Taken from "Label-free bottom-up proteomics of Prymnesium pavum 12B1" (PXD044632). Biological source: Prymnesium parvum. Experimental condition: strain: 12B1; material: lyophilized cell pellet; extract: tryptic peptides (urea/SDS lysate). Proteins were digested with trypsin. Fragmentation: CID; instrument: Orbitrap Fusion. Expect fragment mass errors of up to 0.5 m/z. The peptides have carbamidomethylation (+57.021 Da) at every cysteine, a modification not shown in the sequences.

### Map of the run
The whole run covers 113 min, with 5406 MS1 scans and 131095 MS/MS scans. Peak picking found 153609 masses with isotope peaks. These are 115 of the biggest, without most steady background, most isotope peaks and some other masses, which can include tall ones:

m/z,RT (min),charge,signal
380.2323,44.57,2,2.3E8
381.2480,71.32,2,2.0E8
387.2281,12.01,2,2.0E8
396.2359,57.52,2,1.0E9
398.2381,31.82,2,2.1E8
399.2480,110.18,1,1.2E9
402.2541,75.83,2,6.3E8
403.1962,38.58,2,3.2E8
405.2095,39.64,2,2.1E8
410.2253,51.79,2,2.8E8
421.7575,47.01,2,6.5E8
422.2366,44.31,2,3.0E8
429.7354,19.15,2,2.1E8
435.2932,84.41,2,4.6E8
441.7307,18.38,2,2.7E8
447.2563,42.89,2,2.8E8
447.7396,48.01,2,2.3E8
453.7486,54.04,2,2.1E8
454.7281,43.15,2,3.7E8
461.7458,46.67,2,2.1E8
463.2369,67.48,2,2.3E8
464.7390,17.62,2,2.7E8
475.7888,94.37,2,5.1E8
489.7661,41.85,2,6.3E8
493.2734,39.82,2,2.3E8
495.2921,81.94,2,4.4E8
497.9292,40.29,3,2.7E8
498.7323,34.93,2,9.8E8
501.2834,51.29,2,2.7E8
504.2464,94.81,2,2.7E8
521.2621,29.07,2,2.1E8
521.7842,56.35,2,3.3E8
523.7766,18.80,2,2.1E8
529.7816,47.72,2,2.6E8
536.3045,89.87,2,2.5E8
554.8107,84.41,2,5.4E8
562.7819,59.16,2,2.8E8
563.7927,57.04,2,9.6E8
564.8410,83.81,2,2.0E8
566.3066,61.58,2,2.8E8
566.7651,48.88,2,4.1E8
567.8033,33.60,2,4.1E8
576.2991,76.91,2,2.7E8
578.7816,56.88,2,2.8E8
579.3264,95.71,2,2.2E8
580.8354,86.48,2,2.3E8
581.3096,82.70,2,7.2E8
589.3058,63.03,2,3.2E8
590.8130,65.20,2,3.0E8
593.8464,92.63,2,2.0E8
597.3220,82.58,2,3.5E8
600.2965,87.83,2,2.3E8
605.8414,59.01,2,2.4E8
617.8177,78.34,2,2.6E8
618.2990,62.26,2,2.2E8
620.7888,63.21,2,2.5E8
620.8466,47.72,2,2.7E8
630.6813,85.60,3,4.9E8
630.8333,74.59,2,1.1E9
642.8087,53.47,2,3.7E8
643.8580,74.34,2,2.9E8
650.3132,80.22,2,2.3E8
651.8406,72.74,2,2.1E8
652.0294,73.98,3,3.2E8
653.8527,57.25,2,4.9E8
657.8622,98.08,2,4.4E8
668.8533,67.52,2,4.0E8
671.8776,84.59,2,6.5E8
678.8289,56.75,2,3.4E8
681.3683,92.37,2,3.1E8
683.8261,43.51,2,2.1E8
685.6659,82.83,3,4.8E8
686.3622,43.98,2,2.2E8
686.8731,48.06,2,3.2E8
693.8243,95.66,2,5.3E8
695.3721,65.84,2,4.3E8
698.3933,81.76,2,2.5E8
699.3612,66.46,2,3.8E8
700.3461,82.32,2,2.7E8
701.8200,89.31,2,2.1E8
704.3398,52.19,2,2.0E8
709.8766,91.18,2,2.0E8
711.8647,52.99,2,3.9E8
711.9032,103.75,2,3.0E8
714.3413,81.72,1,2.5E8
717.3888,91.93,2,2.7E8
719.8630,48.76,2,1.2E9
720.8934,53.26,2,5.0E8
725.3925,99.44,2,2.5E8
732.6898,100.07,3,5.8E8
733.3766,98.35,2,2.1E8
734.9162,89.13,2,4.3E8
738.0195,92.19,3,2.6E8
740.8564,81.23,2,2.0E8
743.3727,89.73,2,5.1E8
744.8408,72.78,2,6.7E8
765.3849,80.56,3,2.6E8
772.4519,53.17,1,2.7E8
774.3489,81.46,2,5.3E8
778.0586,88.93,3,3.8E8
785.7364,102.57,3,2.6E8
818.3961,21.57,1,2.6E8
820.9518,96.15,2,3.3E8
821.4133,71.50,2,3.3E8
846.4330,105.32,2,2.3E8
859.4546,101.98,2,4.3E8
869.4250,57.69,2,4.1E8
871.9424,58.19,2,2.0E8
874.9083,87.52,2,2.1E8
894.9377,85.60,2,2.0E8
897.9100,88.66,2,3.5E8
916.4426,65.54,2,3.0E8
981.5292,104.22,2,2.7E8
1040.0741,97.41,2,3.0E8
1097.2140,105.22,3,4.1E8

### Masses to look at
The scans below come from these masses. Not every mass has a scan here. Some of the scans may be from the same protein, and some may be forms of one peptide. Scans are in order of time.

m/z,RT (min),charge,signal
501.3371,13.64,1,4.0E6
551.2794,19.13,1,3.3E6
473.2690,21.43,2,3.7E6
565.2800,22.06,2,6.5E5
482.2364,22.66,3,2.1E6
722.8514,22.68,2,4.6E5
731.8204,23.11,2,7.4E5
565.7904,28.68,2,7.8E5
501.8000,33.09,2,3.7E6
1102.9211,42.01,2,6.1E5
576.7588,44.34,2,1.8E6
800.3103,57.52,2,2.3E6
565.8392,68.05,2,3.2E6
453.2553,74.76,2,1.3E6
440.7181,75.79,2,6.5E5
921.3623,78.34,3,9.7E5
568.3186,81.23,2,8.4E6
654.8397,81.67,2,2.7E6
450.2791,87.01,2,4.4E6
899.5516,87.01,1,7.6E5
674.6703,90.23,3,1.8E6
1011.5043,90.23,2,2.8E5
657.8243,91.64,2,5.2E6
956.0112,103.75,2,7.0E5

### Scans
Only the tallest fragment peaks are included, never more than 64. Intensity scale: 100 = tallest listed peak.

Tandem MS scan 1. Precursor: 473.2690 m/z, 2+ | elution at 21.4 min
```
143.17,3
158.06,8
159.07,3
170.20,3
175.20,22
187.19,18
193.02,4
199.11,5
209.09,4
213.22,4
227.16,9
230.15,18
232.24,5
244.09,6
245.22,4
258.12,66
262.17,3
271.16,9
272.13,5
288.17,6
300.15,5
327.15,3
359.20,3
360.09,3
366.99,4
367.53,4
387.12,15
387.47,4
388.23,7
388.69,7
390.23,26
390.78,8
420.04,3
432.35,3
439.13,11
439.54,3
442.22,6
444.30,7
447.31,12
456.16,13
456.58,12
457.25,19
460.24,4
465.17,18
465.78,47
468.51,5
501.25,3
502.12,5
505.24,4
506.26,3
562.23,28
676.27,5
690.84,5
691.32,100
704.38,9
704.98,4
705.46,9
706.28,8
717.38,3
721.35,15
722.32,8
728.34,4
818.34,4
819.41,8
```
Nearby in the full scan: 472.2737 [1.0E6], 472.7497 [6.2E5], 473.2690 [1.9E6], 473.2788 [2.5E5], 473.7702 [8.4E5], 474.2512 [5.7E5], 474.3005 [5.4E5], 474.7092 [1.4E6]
Leading candidate: none found

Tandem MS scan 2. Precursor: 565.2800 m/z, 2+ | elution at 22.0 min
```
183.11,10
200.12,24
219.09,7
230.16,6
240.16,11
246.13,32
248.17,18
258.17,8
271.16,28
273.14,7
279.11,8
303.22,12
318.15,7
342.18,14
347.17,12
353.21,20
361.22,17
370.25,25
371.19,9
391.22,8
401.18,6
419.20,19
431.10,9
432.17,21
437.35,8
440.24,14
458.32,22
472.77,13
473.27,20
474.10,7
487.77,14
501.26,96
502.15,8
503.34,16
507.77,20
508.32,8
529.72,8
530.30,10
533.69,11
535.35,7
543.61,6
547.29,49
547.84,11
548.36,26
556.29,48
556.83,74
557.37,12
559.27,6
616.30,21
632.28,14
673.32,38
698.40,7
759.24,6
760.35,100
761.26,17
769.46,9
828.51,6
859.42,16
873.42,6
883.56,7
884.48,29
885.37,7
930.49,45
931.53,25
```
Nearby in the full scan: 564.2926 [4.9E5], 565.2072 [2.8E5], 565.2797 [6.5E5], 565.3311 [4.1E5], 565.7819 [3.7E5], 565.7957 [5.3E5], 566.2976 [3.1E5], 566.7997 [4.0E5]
Leading candidate: AQAVQEAADAR
Probability: 99%
Not ruled out: n/a
Source protein: Ubiquitin-like domain-containing protein (AB1Y20_019275, A0AB34JUI3)
Explained peaks:
183.11	b2-NH3
200.12	b2
246.13	y2
271.16	b3
342.18	a4
353.21	b4-NH3
361.22	y3
370.25	b4
371.19	b4 isotope
432.17	y4
503.34	y5
529.72	y10^2
556.29	precursor-H2O^2
632.28	y6
698.40	b7
760.35	y7
761.26	y7 isotope
769.46	b8
859.42	y8
884.48	b9
885.37	b9 isotope
930.49	y9
931.53	y9 isotope

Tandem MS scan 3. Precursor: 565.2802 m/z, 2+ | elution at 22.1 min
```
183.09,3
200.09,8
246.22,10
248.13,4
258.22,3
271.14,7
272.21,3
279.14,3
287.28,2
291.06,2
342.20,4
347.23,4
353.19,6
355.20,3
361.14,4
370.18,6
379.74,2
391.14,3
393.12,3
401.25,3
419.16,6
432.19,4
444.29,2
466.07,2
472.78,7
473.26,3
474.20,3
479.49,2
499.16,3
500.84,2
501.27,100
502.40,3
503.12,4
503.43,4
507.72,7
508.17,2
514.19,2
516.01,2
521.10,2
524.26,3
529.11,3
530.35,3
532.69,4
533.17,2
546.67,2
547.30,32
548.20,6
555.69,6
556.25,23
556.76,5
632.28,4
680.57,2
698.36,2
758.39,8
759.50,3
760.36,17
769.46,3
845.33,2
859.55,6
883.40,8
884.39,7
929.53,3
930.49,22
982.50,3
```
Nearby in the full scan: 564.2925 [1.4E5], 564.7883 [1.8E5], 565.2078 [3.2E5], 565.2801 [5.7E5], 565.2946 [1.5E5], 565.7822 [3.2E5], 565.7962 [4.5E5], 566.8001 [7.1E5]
The same precursor as scan 2 and at about the same time. Recurring here: scan 2's b7, b8, y2, y3, y4, y6, y7 and y9.
Leading candidate: AQAVQEAADAR
Probability: 99%
Not ruled out: n/a
Source protein: Ubiquitin-like domain-containing protein (AB1Y20_019275, A0AB34JUI3)
Explained peaks:
183.09	b2-NH3
200.09	b2
246.22	y2
271.14	b3
342.20	a4
353.19	b4-NH3
361.14	y3
370.18	b4
432.19	y4
556.25	precursor-H2O^2
632.28	y6
698.36	b7
760.36	y7
769.46	b8
930.49	y9

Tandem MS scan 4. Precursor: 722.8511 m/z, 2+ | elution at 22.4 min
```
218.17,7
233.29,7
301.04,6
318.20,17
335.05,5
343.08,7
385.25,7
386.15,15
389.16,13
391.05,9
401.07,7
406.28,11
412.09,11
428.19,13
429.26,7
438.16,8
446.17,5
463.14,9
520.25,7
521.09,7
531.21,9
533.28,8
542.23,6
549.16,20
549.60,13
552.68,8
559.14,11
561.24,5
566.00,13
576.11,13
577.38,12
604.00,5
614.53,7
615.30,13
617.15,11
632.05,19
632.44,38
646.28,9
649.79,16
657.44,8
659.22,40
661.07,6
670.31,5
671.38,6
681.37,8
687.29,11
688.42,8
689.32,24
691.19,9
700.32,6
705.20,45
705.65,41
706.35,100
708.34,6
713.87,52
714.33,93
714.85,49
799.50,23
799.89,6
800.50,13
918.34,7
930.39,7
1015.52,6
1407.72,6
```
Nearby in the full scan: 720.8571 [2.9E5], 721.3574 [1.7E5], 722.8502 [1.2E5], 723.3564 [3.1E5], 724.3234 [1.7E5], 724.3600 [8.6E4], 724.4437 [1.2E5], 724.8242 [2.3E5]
Leading candidate: QADDTDQRPSLAK
Probability: 99%
Not ruled out: n/a
Source protein: K Homology domain-containing protein (AB1Y20_015975, A0AB34K2A1)
Explained peaks:
218.17	y2
412.09	b4-H2O
531.21	b5
566.00	y10^2
646.28	b6
649.79	b12^2 or y12-H2O^2
659.22	y12^2
671.38	y6
714.33	precursor-H2O^2
799.50	y7
930.39	b8
1015.52	y9

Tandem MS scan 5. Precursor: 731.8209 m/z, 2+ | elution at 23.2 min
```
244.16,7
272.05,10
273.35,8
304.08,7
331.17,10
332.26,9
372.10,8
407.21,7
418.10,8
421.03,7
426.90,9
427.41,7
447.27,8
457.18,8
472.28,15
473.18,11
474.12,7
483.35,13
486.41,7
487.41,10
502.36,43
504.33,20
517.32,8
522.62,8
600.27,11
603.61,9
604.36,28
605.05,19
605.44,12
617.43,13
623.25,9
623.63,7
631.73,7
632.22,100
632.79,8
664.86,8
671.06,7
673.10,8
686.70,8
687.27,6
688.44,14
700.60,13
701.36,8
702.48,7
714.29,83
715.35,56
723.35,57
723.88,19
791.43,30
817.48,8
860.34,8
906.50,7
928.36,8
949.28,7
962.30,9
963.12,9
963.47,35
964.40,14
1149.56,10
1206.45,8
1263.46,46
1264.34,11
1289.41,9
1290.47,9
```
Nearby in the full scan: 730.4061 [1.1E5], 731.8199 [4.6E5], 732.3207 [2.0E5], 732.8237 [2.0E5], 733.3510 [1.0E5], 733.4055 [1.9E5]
Leading candidate: TVGGGEGDGESGEGVR
Probability: 99%
Not ruled out: n/a
Source protein: Deubiquitinating enzyme MINDY-3/4 conserved domain-containing protein (AB1Y20_010498, A0AB34IS42)
Explained peaks:
331.17	y3
372.10	b5
483.35	b6-H2O
517.32	y5
604.36	y6
632.22	y14^2
673.10	b8
928.36	b11-H2O
962.30	y10

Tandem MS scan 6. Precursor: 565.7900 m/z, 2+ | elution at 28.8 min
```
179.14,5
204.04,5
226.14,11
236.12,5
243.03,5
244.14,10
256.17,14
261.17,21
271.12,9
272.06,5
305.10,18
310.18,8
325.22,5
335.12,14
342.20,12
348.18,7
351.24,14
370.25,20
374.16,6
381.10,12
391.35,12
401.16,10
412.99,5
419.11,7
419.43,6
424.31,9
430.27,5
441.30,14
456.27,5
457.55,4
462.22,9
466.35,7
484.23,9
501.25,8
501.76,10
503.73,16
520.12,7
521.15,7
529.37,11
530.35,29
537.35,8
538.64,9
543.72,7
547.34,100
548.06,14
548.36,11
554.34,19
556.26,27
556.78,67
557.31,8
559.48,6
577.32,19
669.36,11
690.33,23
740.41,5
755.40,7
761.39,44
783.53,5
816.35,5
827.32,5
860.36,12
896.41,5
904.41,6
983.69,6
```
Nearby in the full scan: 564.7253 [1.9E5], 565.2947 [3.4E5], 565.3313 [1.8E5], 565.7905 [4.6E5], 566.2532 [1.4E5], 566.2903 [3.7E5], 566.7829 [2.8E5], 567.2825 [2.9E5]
Leading candidate: AGAAVALDGGGSGK
Probability: 99%
Not ruled out: n/a
Source protein: PH domain-containing protein (AB1Y20_000949, A0AB34K6C8)
Explained peaks:
204.04	y2
271.12	b4
342.20	a5
348.18	y4
370.25	b5
441.30	b6
462.22	y6
466.35	y11^2
501.76	y12^2
530.35	y13^2
537.35	b7-NH3
554.34	b7
556.78	precursor-H2O^2
577.32	y7
669.36	b8
690.33	y8
755.40	a10
761.39	y9
783.53	b10
860.36	y10

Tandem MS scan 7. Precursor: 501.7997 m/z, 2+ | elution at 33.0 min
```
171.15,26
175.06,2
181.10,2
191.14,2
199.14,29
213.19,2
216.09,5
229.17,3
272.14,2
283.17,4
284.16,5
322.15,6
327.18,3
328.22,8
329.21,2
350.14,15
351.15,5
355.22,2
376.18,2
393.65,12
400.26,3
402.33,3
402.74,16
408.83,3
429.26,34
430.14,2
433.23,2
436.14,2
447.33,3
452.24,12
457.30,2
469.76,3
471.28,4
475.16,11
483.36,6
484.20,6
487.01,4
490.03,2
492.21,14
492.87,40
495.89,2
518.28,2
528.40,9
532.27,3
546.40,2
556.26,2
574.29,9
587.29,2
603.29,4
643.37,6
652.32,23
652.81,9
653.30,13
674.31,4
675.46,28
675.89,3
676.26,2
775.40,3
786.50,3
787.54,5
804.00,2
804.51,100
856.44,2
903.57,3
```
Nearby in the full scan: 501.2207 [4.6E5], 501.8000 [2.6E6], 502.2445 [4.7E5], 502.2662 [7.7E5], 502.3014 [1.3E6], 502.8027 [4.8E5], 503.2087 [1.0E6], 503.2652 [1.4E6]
Leading candidate: VVEFVPGKK
Probability: 99%
Not ruled out: n/a
Source protein: 3-hydroxyacyl-[acyl-carrier-protein] dehydratase (AB1Y20_014401, A0AB34IF45)
Explained peaks:
171.15	a2
199.14	b2
328.22	b3
402.74	y7^2
429.26	y4
430.14	y4 isotope
452.24	y8^2
457.30	b4-H2O
475.16	b4
492.87	precursor-H2O^2
528.40	y5
574.29	b5
643.37	a6
675.46	y6
786.50	y7-H2O
787.54	y7-NH3
804.51	y7
856.44	b8
903.57	y8

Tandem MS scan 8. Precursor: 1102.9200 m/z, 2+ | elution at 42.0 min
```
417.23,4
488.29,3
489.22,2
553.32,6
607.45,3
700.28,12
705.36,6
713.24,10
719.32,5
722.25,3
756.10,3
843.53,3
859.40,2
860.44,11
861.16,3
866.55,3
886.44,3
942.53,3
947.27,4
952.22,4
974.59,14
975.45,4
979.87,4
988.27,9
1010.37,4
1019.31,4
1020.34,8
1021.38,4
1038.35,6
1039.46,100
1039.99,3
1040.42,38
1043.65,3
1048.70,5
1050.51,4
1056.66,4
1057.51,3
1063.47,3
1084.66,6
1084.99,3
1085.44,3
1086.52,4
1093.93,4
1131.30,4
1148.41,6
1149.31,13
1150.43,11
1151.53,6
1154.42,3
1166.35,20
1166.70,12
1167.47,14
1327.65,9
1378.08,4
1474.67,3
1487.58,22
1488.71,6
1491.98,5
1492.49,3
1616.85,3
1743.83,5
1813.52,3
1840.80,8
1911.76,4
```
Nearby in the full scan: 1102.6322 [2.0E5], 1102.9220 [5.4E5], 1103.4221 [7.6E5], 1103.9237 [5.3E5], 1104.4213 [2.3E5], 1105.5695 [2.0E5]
Leading candidate: ETACQQCCQPGGDCSTAFK
Probability: 99%
Not ruled out: n/a
Source protein: Uncharacterized protein (AB1Y20_020876, A0AB34JWJ4)
Explained peaks:
553.32	y5
700.28	b6-H2O
713.24	y6
860.44	b7-H2O
861.16	b7-NH3
942.53	y9
988.27	y17^2
1010.37	a8
1020.34	b8-H2O
1038.35	b8
1039.46	y10
1093.93	precursor-H2O^2
1148.41	b9-H2O
1149.31	b9-NH3
1150.43	b9-NH3 isotope
1166.35	b9
1327.65	y12
1474.67	b13-H2O
1487.58	y13
1488.71	y13 isotope
1492.49	b13
1743.83	y15
1840.80	b16
1911.76	b17

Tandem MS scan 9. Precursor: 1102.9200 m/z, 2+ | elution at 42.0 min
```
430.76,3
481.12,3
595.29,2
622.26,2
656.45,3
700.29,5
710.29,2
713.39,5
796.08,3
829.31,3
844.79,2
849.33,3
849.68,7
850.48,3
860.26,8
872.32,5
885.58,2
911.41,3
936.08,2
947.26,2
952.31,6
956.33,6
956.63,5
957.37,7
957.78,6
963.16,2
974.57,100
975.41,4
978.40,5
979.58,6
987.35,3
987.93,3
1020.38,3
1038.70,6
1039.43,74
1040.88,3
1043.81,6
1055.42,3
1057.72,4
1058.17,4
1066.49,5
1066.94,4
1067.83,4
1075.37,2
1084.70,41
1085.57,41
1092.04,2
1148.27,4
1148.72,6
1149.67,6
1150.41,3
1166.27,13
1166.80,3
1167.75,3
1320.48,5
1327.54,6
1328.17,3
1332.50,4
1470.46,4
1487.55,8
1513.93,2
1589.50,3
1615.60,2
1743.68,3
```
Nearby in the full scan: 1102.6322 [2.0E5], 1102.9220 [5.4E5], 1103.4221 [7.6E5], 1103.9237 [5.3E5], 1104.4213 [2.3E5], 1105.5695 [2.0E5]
Same precursor as scan 8 and at about the same time. Recurring here: scan 8's b9, y6, y10, y12, y13, y15 and y17^2.
Leading candidate: ETACQQCCQPGGDCSTAFK
Probability: 99%
Not ruled out: n/a
Source protein: Uncharacterized protein (AB1Y20_020876, A0AB34JWJ4)
Explained peaks:
700.29	b6-H2O
713.39	y6
860.26	b7-H2O
872.32	y15^2
987.93	y17^2
1020.38	b8-H2O
1039.43	y10
1150.41	y11-NH3
1166.27	b9
1320.48	b11
1327.54	y12
1470.46	y13-NH3
1487.55	y13
1615.60	y14
1743.68	y15

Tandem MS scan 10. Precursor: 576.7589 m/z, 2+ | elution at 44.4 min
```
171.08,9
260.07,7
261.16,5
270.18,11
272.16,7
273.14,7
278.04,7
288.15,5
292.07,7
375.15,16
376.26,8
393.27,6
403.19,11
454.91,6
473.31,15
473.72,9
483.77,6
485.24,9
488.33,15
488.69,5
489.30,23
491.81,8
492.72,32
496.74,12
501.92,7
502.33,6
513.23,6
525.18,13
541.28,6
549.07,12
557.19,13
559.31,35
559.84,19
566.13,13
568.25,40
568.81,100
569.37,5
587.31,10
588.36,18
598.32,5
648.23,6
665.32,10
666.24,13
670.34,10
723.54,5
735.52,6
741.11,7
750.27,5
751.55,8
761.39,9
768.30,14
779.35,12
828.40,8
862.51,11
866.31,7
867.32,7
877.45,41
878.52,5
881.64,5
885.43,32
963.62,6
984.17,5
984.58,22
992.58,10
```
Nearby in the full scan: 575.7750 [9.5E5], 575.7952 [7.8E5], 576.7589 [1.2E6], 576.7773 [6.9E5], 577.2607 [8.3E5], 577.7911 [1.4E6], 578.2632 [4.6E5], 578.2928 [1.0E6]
Leading candidate: DGDDYVINGGK
Probability: 90%
Not ruled out: n/a
Source protein: Acyl-CoA dehydrogenase (AB1Y20_011597, A0AB34IK87)
Explained peaks:
260.07	a3
261.16	y3
270.18	b3-H2O
288.15	b3
375.15	y4
403.19	b4
488.33	y5
566.13	b5
587.31	y6
665.32	b6

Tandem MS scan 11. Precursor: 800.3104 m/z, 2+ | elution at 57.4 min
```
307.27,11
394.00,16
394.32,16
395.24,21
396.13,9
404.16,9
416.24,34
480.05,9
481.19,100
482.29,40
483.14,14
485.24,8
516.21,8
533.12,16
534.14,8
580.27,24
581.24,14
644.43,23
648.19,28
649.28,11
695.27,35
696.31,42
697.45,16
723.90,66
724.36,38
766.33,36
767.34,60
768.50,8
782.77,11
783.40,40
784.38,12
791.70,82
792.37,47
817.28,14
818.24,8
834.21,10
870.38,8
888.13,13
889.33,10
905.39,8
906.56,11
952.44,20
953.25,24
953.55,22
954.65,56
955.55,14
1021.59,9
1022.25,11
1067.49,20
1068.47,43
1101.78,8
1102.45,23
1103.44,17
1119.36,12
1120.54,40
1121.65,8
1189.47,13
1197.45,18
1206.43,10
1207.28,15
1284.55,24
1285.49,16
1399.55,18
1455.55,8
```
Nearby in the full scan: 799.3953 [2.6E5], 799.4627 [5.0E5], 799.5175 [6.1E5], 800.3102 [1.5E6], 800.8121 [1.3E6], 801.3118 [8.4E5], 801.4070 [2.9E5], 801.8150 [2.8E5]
Leading candidate: NSDSEDWADVSSCK
Probability: 99%
Not ruled out: n/a
Source protein: NADH:ubiquinone oxidoreductase intermediate-associated protein 30 domain-containing protein (AB1Y20_022333, A0AB34JHM6)
Explained peaks:
307.27	y2
404.16	b4
481.19	y4
482.29	y4 isotope
516.21	b5-NH3
533.12	b5
580.27	y5
648.19	b6
649.28	b6 isotope
695.27	y6
766.33	y7
791.70	precursor-H2O^2
817.28	b7-NH3
818.24	b7-NH3 isotope
834.21	b7
905.39	b8
952.44	y8
1067.49	y9
1102.45	b10-NH3
1103.44	b10-NH3 isotope
1119.36	b10
1189.47	b11-NH3
1206.43	b11

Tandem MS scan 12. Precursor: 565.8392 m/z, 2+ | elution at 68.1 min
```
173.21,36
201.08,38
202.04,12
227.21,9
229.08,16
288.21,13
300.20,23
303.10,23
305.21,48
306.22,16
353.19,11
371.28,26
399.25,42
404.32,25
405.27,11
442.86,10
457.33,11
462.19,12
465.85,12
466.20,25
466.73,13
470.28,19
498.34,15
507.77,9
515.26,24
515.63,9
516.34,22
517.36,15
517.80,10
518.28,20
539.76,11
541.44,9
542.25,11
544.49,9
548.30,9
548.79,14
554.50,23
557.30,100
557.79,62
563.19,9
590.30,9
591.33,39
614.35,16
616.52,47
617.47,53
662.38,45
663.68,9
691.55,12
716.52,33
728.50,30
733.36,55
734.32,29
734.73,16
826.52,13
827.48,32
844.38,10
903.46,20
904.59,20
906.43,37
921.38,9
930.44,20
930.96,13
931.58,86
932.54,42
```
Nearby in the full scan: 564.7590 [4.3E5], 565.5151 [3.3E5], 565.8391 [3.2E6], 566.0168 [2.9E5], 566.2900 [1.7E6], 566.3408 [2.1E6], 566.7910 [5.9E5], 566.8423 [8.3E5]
Leading candidate: SLSQVVLVGTK
Probability: 99%
Not ruled out: n/a
Source protein: K Homology domain-containing protein (AB1Y20_015975, A0AB34K2A1)
Explained peaks:
173.21	a2
201.08	b2
288.21	b3
305.21	y3
399.25	b4-NH3
404.32	y4
465.85	y9^2
515.26	b5
517.36	y5
614.35	b6
616.52	y6
826.52	b8
930.44	y9

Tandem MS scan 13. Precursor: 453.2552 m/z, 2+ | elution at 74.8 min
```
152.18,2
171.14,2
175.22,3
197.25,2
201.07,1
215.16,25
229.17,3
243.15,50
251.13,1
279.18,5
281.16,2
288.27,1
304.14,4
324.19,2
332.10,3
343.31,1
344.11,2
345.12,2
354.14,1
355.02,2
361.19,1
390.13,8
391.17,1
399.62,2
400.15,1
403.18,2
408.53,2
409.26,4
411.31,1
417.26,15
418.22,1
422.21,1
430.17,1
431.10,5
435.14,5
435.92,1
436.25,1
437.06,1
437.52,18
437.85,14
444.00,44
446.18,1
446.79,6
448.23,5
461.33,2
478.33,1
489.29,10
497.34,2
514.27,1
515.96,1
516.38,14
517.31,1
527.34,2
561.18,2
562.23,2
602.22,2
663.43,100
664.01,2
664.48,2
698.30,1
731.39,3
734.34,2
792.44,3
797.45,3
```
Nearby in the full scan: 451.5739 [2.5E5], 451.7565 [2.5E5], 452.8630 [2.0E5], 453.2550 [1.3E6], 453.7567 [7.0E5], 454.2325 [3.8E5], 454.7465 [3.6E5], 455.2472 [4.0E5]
Leading candidate: LEFVIER
Probability: 99%
Not ruled out: n/a
Source protein: K Homology domain-containing protein (AB1Y20_015975, A0AB34K2A1)
Explained peaks:
175.22	y1
215.16	a2
243.15	b2
304.14	y2
390.13	b3
391.17	b3 isotope
417.26	y3
418.22	y3 isotope
444.00	precursor-H2O^2
489.29	b4
516.38	y4
517.31	y4 isotope
602.22	b5
663.43	y5
731.39	b6
792.44	y6

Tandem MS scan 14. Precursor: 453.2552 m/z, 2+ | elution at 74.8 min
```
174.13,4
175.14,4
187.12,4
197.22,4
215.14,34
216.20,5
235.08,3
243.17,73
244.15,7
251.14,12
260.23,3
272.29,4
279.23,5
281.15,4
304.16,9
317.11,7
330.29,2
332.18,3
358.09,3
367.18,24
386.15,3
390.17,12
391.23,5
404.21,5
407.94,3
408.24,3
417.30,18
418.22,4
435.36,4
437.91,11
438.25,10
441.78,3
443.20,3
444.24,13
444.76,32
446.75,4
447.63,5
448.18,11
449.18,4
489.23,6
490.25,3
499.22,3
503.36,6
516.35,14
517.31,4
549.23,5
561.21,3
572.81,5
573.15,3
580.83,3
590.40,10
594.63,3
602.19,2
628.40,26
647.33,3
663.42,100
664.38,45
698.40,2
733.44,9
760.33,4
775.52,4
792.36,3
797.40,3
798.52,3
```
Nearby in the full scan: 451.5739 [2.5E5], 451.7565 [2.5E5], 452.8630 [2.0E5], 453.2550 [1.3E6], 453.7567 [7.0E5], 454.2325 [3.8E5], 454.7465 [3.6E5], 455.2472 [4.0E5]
Same precursor as scan 13 and at about the same time. Recurring here: that scan's b3, b4, y1, y2, y3, y4, y5 and y6.
Leading candidate: LEFVIER
Probability: 99%
Not ruled out: n/a
Source protein: K Homology domain-containing protein (AB1Y20_015975, A0AB34K2A1)
Explained peaks:
175.14	y1
215.14	a2
243.17	b2
304.16	y2
390.17	b3
417.30	y3
418.22	y3 isotope
444.24	precursor-H2O^2
489.23	b4
516.35	y4
517.31	y4 isotope
663.42	y5
664.38	y5 isotope
792.36	y6

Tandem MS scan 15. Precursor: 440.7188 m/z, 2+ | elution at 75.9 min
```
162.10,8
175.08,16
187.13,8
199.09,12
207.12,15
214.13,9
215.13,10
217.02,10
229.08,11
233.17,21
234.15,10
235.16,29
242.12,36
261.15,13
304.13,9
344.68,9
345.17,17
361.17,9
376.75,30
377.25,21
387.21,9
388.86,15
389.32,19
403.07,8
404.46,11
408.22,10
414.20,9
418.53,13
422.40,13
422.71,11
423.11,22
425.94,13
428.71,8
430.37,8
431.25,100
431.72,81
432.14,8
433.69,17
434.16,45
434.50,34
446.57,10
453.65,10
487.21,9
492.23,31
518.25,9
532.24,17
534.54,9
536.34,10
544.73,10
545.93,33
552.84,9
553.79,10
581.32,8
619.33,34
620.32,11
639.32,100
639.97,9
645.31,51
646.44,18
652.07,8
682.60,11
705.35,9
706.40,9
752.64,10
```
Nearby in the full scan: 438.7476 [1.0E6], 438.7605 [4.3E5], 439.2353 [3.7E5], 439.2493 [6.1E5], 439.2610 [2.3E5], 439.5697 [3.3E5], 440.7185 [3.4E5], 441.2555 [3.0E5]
Leading candidate: AGIFDMAR
Probability: 95%
Not ruled out: n/a
Source protein: Uncharacterized protein (AB1Y20_006723, A0AB34J1H6)
Explained peaks:
175.08	y1
214.13	a3
229.08	y2-NH3
242.12	b3
376.75	y6^2
377.25	y3
431.25	precursor-H2O^2
492.23	y4
639.32	y5
706.40	b7

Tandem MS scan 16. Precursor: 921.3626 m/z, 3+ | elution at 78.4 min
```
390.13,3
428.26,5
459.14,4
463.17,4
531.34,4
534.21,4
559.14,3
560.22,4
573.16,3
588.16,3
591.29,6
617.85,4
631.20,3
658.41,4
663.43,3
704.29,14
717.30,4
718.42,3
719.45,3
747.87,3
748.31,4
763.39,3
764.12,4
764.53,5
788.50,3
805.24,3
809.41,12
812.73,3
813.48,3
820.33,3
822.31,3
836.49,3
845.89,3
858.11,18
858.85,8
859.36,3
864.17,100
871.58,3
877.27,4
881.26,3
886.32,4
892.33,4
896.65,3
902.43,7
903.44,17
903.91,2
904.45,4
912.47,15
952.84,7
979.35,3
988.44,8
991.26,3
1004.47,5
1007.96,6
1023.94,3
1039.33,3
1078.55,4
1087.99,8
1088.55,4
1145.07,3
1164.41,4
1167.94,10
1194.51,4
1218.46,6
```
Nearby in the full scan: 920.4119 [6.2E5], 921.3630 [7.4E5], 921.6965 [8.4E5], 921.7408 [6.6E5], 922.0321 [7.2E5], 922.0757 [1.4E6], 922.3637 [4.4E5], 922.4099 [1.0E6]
Leading candidate: GDPGTCCGSVNMQSFCCPHFSTGAK
Probability: 99%
Not ruled out: n/a
Source protein: Uncharacterized protein (AB1Y20_020876, A0AB34JWJ4)
Explained peaks:
428.26	b5
463.17	y5
588.16	b6
748.31	b7
805.24	b8
858.11	y23-H2O^3
864.17	y23^3
886.32	y15^2
892.33	b9
991.26	b10
1004.47	y9
1007.96	y18^2
1087.99	y19^2
1164.41	y10
1167.94	y20^2

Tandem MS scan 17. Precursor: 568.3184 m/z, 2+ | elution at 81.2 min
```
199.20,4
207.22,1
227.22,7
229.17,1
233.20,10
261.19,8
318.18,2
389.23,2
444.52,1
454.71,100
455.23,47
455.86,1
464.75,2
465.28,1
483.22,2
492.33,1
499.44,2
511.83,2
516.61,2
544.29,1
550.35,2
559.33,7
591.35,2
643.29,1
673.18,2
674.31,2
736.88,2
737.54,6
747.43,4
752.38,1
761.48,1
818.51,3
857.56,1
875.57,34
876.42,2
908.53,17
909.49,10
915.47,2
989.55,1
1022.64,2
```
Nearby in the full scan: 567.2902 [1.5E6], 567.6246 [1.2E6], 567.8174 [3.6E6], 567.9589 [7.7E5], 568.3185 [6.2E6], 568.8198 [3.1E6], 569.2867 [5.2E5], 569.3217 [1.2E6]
Leading candidate: LFGGSTEALLK
Probability: 99%
Not ruled out: n/a
Source protein: Dienelactone hydrolase domain-containing protein (AB1Y20_001983, A0AB34J7K9)
Explained peaks:
233.20	a2
261.19	b2
318.18	b3
511.83	y10^2
559.33	precursor-H2O^2
674.31	b7-H2O
818.51	y8
875.57	y9
876.42	b9
989.55	b10

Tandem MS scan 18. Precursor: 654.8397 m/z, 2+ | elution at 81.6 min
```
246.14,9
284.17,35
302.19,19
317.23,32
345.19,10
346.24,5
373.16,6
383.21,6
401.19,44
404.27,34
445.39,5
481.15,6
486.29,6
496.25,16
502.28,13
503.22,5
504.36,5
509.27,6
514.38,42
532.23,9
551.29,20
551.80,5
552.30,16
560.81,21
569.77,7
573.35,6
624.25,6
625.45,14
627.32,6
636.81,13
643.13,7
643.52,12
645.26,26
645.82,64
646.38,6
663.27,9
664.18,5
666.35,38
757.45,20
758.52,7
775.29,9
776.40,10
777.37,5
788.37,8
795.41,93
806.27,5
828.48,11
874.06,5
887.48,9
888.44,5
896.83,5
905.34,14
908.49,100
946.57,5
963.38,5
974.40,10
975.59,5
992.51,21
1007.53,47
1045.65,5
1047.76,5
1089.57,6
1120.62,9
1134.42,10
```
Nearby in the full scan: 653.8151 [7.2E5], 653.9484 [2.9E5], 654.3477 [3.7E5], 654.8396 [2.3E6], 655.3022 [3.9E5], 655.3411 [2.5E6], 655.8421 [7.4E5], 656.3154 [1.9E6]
Leading candidate: STIVIEDFSAAR
Probability: 99%
Not ruled out: n/a
Source protein: NADH:ubiquinone oxidoreductase intermediate-associated protein 30 domain-containing protein (AB1Y20_022333, A0AB34JHM6)
Explained peaks:
246.14	y2
284.17	b3-H2O
302.19	b3
317.23	y3
383.21	b4-H2O
401.19	b4
404.27	y4
486.29	a5
496.25	b5-H2O
504.36	y9^2
514.38	b5
551.29	y5
560.81	y10^2
625.45	b6-H2O
643.52	b6
645.82	precursor-H2O^2
666.35	y6
795.41	y7
887.48	b8-H2O
888.44	b8-H2O isotope
908.49	y8
992.51	b9
1007.53	y9
1045.65	b10-H2O
1120.62	y10

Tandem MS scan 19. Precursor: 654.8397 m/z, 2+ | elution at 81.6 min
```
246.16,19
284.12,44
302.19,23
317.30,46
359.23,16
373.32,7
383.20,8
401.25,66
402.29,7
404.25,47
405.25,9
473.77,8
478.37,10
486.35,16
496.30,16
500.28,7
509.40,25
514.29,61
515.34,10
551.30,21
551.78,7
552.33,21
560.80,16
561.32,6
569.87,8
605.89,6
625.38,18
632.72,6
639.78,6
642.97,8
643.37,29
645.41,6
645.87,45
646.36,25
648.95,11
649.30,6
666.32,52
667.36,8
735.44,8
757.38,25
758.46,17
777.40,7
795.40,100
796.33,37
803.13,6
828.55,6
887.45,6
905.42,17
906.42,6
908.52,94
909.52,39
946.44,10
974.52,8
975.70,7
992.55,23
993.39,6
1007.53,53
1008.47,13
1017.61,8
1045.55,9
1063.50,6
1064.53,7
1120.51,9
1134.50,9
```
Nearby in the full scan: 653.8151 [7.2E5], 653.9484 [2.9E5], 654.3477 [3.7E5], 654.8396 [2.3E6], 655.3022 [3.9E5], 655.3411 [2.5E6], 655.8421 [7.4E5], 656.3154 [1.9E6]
Same precursor as scan 18 and at about the same time. Shared peaks include scan 18's y4, y5, y6, y7, y8, y9, y10 and y10^2.
Leading candidate: STIVIEDFSAAR
Probability: 99%
Not ruled out: n/a
Source protein: NADH:ubiquinone oxidoreductase intermediate-associated protein 30 domain-containing protein (AB1Y20_022333, A0AB34JHM6)
Explained peaks:
246.16	y2
284.12	b3-H2O
302.19	b3
317.30	y3
373.32	a4
383.20	b4-H2O
401.25	b4
402.29	b4 isotope
404.25	y4
405.25	y4 isotope
486.35	a5
496.30	b5-H2O
514.29	b5
515.34	b5 isotope
551.30	y5
551.78	y10-H2O^2
560.80	y10^2
625.38	b6-H2O
643.37	b6
645.87	precursor-H2O^2
649.30	y6-NH3
666.32	y6
667.36	y6 isotope
777.40	y7-H2O
795.40	y7
796.33	y7 isotope
887.45	b8-H2O
905.42	b8
906.42	b8 isotope
908.52	y8
909.52	y8 isotope
974.52	b9-H2O
992.55	b9
993.39	b9 isotope
1007.53	y9
1008.47	y9 isotope
1045.55	b10-H2O
1063.50	b10
1120.51	y10
1134.50	b11

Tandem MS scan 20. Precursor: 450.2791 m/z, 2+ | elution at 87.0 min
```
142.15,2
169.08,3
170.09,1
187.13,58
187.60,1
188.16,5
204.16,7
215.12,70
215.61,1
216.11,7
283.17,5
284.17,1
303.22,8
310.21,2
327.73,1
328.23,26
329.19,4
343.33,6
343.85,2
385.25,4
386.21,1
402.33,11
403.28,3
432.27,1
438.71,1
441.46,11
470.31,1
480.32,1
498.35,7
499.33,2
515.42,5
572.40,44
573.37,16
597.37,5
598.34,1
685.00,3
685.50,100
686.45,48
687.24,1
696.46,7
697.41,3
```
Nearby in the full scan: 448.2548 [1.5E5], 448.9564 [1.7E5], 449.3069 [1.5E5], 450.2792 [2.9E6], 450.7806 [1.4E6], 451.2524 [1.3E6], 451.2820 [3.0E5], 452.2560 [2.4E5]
Leading candidate: DVLGLVVGK
Probability: 99%
Not ruled out: n/a
Source protein: K Homology domain-containing protein (AB1Y20_015975, A0AB34K2A1)
Explained peaks:
187.13	a2
204.16	y2
215.12	b2
303.22	y3
328.23	b3
343.33	y7^2
402.33	y4
403.28	y4 isotope
441.46	precursor-H2O^2
515.42	y5
572.40	y6
573.37	y6 isotope
597.37	b6
598.34	b6 isotope
685.50	y7
686.45	y7 isotope
696.46	b7
697.41	b7 isotope

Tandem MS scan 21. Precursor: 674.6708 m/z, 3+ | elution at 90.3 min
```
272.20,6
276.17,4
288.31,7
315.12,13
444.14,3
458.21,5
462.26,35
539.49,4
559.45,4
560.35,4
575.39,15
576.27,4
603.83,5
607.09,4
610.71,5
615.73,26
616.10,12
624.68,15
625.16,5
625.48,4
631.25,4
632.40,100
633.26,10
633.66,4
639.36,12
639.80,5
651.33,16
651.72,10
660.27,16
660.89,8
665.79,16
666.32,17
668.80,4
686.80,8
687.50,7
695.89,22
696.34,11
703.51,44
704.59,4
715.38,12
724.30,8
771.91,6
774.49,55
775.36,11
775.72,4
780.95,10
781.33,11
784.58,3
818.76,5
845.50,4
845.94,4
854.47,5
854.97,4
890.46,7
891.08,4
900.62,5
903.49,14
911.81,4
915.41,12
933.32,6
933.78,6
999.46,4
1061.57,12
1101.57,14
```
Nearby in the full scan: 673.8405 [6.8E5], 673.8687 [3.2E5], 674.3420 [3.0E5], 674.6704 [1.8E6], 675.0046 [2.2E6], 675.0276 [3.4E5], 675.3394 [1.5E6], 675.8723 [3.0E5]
Leading candidate: EINPHVDQWEAAGIFPAK
Probability: 99%
Not ruled out: n/a
Source protein: Acyl-CoA dehydrogenase (AB1Y20_011597, A0AB34IK87)
Explained peaks:
288.31	y5^2
315.12	y3
462.26	y4
575.39	y5
576.27	y5 isotope
615.73	b10-H2O^2
624.68	b10^2
632.40	y6
633.26	y6 isotope
651.33	b11-H2O^2
660.27	b11^2
695.89	b12^2
703.51	y7
704.59	y7 isotope
715.38	b13-H2O^2
724.30	b13^2
774.49	y8
775.36	y8 isotope
781.33	b14^2
854.47	b15^2
890.46	y16^2
903.49	y9
915.41	b8-H2O
1101.57	b9-H2O

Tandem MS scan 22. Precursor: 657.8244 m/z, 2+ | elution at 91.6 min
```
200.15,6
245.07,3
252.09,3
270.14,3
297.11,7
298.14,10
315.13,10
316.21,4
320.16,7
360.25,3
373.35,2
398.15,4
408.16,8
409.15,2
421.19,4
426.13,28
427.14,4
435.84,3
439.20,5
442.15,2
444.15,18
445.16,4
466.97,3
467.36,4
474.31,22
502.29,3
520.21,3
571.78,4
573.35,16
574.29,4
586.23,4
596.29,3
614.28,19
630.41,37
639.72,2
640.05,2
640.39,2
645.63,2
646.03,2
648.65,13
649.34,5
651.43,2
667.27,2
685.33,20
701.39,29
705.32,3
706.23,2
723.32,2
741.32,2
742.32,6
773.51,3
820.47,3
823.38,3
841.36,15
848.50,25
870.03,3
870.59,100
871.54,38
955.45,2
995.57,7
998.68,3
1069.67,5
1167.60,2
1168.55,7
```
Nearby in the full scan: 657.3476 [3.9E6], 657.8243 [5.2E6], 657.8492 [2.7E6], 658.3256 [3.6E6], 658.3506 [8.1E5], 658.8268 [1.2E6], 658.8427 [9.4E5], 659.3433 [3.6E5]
Leading candidate: GDFFFAGVNNVK
Probability: 99%
Not ruled out: n/a
Source protein: 3-hydroxyacyl-[acyl-carrier-protein] dehydratase (AB1Y20_014401, A0AB34IF45)
Explained peaks:
320.16	b3
360.25	y3
439.20	a4
467.36	b4
474.31	y4
573.35	y5
574.29	y5 isotope
586.23	a5
596.29	b5-H2O
614.28	b5
630.41	y6
648.65	precursor-H2O^2
667.27	b6-H2O
685.33	b6
701.39	y7
742.32	b7
823.38	b8-H2O
841.36	b8
848.50	y8
955.45	b9
995.57	y9
1168.55	b11

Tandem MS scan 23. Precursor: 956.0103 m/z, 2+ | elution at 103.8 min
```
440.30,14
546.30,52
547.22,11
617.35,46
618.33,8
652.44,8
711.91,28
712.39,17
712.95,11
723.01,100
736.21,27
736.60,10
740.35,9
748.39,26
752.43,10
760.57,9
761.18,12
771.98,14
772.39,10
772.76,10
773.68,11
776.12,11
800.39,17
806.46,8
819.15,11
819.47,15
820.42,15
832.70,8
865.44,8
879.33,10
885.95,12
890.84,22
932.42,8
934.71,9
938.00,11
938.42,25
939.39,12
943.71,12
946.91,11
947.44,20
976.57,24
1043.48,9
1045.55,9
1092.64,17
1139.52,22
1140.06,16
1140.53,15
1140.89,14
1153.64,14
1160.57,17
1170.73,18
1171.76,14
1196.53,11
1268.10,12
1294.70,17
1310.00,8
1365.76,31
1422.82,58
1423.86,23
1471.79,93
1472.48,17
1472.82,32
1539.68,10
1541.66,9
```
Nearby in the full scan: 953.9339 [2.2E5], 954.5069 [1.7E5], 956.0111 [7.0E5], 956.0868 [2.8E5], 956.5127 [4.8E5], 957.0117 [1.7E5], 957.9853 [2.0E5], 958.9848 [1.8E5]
Leading candidate: VIVQPDVDLLAMAPTGSGK
Probability: 99%
Not ruled out: n/a
Source protein: Uncharacterized protein (AB1Y20_006723, A0AB34J1H6)
Explained peaks:
440.30	b4
546.30	y6
547.22	y6 isotope
617.35	y7
618.33	y7 isotope
652.44	b6
736.60	y15^2
748.39	y8
800.39	y16^2
819.47	y9
932.42	y10
946.91	precursor-H2O^2
1045.55	y11
1092.64	b10
1160.57	y12
1294.70	b12
1365.76	b13
1471.79	y15

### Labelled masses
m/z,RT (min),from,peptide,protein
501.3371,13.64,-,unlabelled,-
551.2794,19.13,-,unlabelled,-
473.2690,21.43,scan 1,unlabelled,-
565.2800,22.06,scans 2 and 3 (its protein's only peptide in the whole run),AQAVQEAADAR,Ubiquitin-like domain-containing protein (A0AB34JUI3) (rests on one peptide)
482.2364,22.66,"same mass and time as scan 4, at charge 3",QADDTDQRPSLAK,K Homology domain-containing protein (A0AB34K2A1)
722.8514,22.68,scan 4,QADDTDQRPSLAK,K Homology domain-containing protein (A0AB34K2A1)
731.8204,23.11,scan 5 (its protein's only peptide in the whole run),TVGGGEGDGESGEGVR,Deubiquitinating enzyme MINDY-3/4 conserved domain-containing protein (A0AB34IS42) (rests on one peptide)
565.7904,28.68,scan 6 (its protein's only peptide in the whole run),AGAAVALDGGGSGK,PH domain-containing protein (A0AB34K6C8) (rests on one peptide)
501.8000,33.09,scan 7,VVEFVPGKK,3-hydroxyacyl-[acyl-carrier-protein] dehydratase (A0AB34IF45)
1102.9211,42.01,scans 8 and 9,ETACQQCCQPGGDCSTAFK,Uncharacterized protein (A0AB34JWJ4)
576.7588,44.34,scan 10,DGDDYVINGGK,Acyl-CoA dehydrogenase (A0AB34IK87)
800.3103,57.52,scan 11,NSDSEDWADVSSCK,NADH:ubiquinone oxidoreductase intermediate-associated protein 30 domain-containing protein (A0AB34JHM6)
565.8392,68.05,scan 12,SLSQVVLVGTK,K Homology domain-containing protein (A0AB34K2A1)
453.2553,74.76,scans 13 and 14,LEFVIER,K Homology domain-containing protein (A0AB34K2A1)
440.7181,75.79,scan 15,AGIFDMAR,Uncharacterized protein (A0AB34J1H6)
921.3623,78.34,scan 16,GDPGTCCGSVNMQSFCCPHFSTGAK,Uncharacterized protein (A0AB34JWJ4)
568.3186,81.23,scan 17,LFGGSTEALLK,Dienelactone hydrolase domain-containing protein (A0AB34J7K9)
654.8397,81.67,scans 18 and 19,STIVIEDFSAAR,NADH:ubiquinone oxidoreductase intermediate-associated protein 30 domain-containing protein (A0AB34JHM6)
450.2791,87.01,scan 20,DVLGLVVGK,K Homology domain-containing protein (A0AB34K2A1)
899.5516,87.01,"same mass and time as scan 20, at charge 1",DVLGLVVGK,K Homology domain-containing protein (A0AB34K2A1)
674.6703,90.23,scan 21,EINPHVDQWEAAGIFPAK,Acyl-CoA dehydrogenase (A0AB34IK87)
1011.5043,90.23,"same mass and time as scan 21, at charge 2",EINPHVDQWEAAGIFPAK,Acyl-CoA dehydrogenase (A0AB34IK87)
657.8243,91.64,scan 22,GDFFFAGVNNVK,3-hydroxyacyl-[acyl-carrier-protein] dehydratase (A0AB34IF45)
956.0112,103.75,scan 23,VIVQPDVDLLAMAPTGSGK,Uncharacterized protein (A0AB34J1H6)

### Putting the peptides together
- Scans 4, 12, 13, 14 and 20: 4 peptides of K Homology domain-containing protein (AB1Y20_015975, A0AB34K2A1). These scans cover residues 426-434, 477-483, 519-529 and 613-625 of its 793 residues.
- Scans 7 and 22: 2 peptides of 3-hydroxyacyl-[acyl-carrier-protein] dehydratase (AB1Y20_014401, A0AB34IF45). These scans cover residues 82-90 and 141-152 of its 207 residues.
- Scans 8, 9 and 16: 2 peptides of Uncharacterized protein (AB1Y20_020876, A0AB34JWJ4). These scans cover residues 20-63 of its 241 residues.
- Scans 10 and 21: 2 peptides of Acyl-CoA dehydrogenase (AB1Y20_011597, A0AB34IK87). These scans cover residues 82-99 and 205-215 of its 452 residues.
- Scans 11, 18 and 19: 2 peptides of NADH:ubiquinone oxidoreductase intermediate-associated protein 30 domain-containing protein (AB1Y20_022333, A0AB34JHM6). These scans cover residues 26-37 and 85-98 of its 210 residues.
- Scans 15 and 23: 2 peptides of Uncharacterized protein (AB1Y20_006723, A0AB34J1H6). These scans cover residues 782-800 and 1020-1027 of its 1670 residues.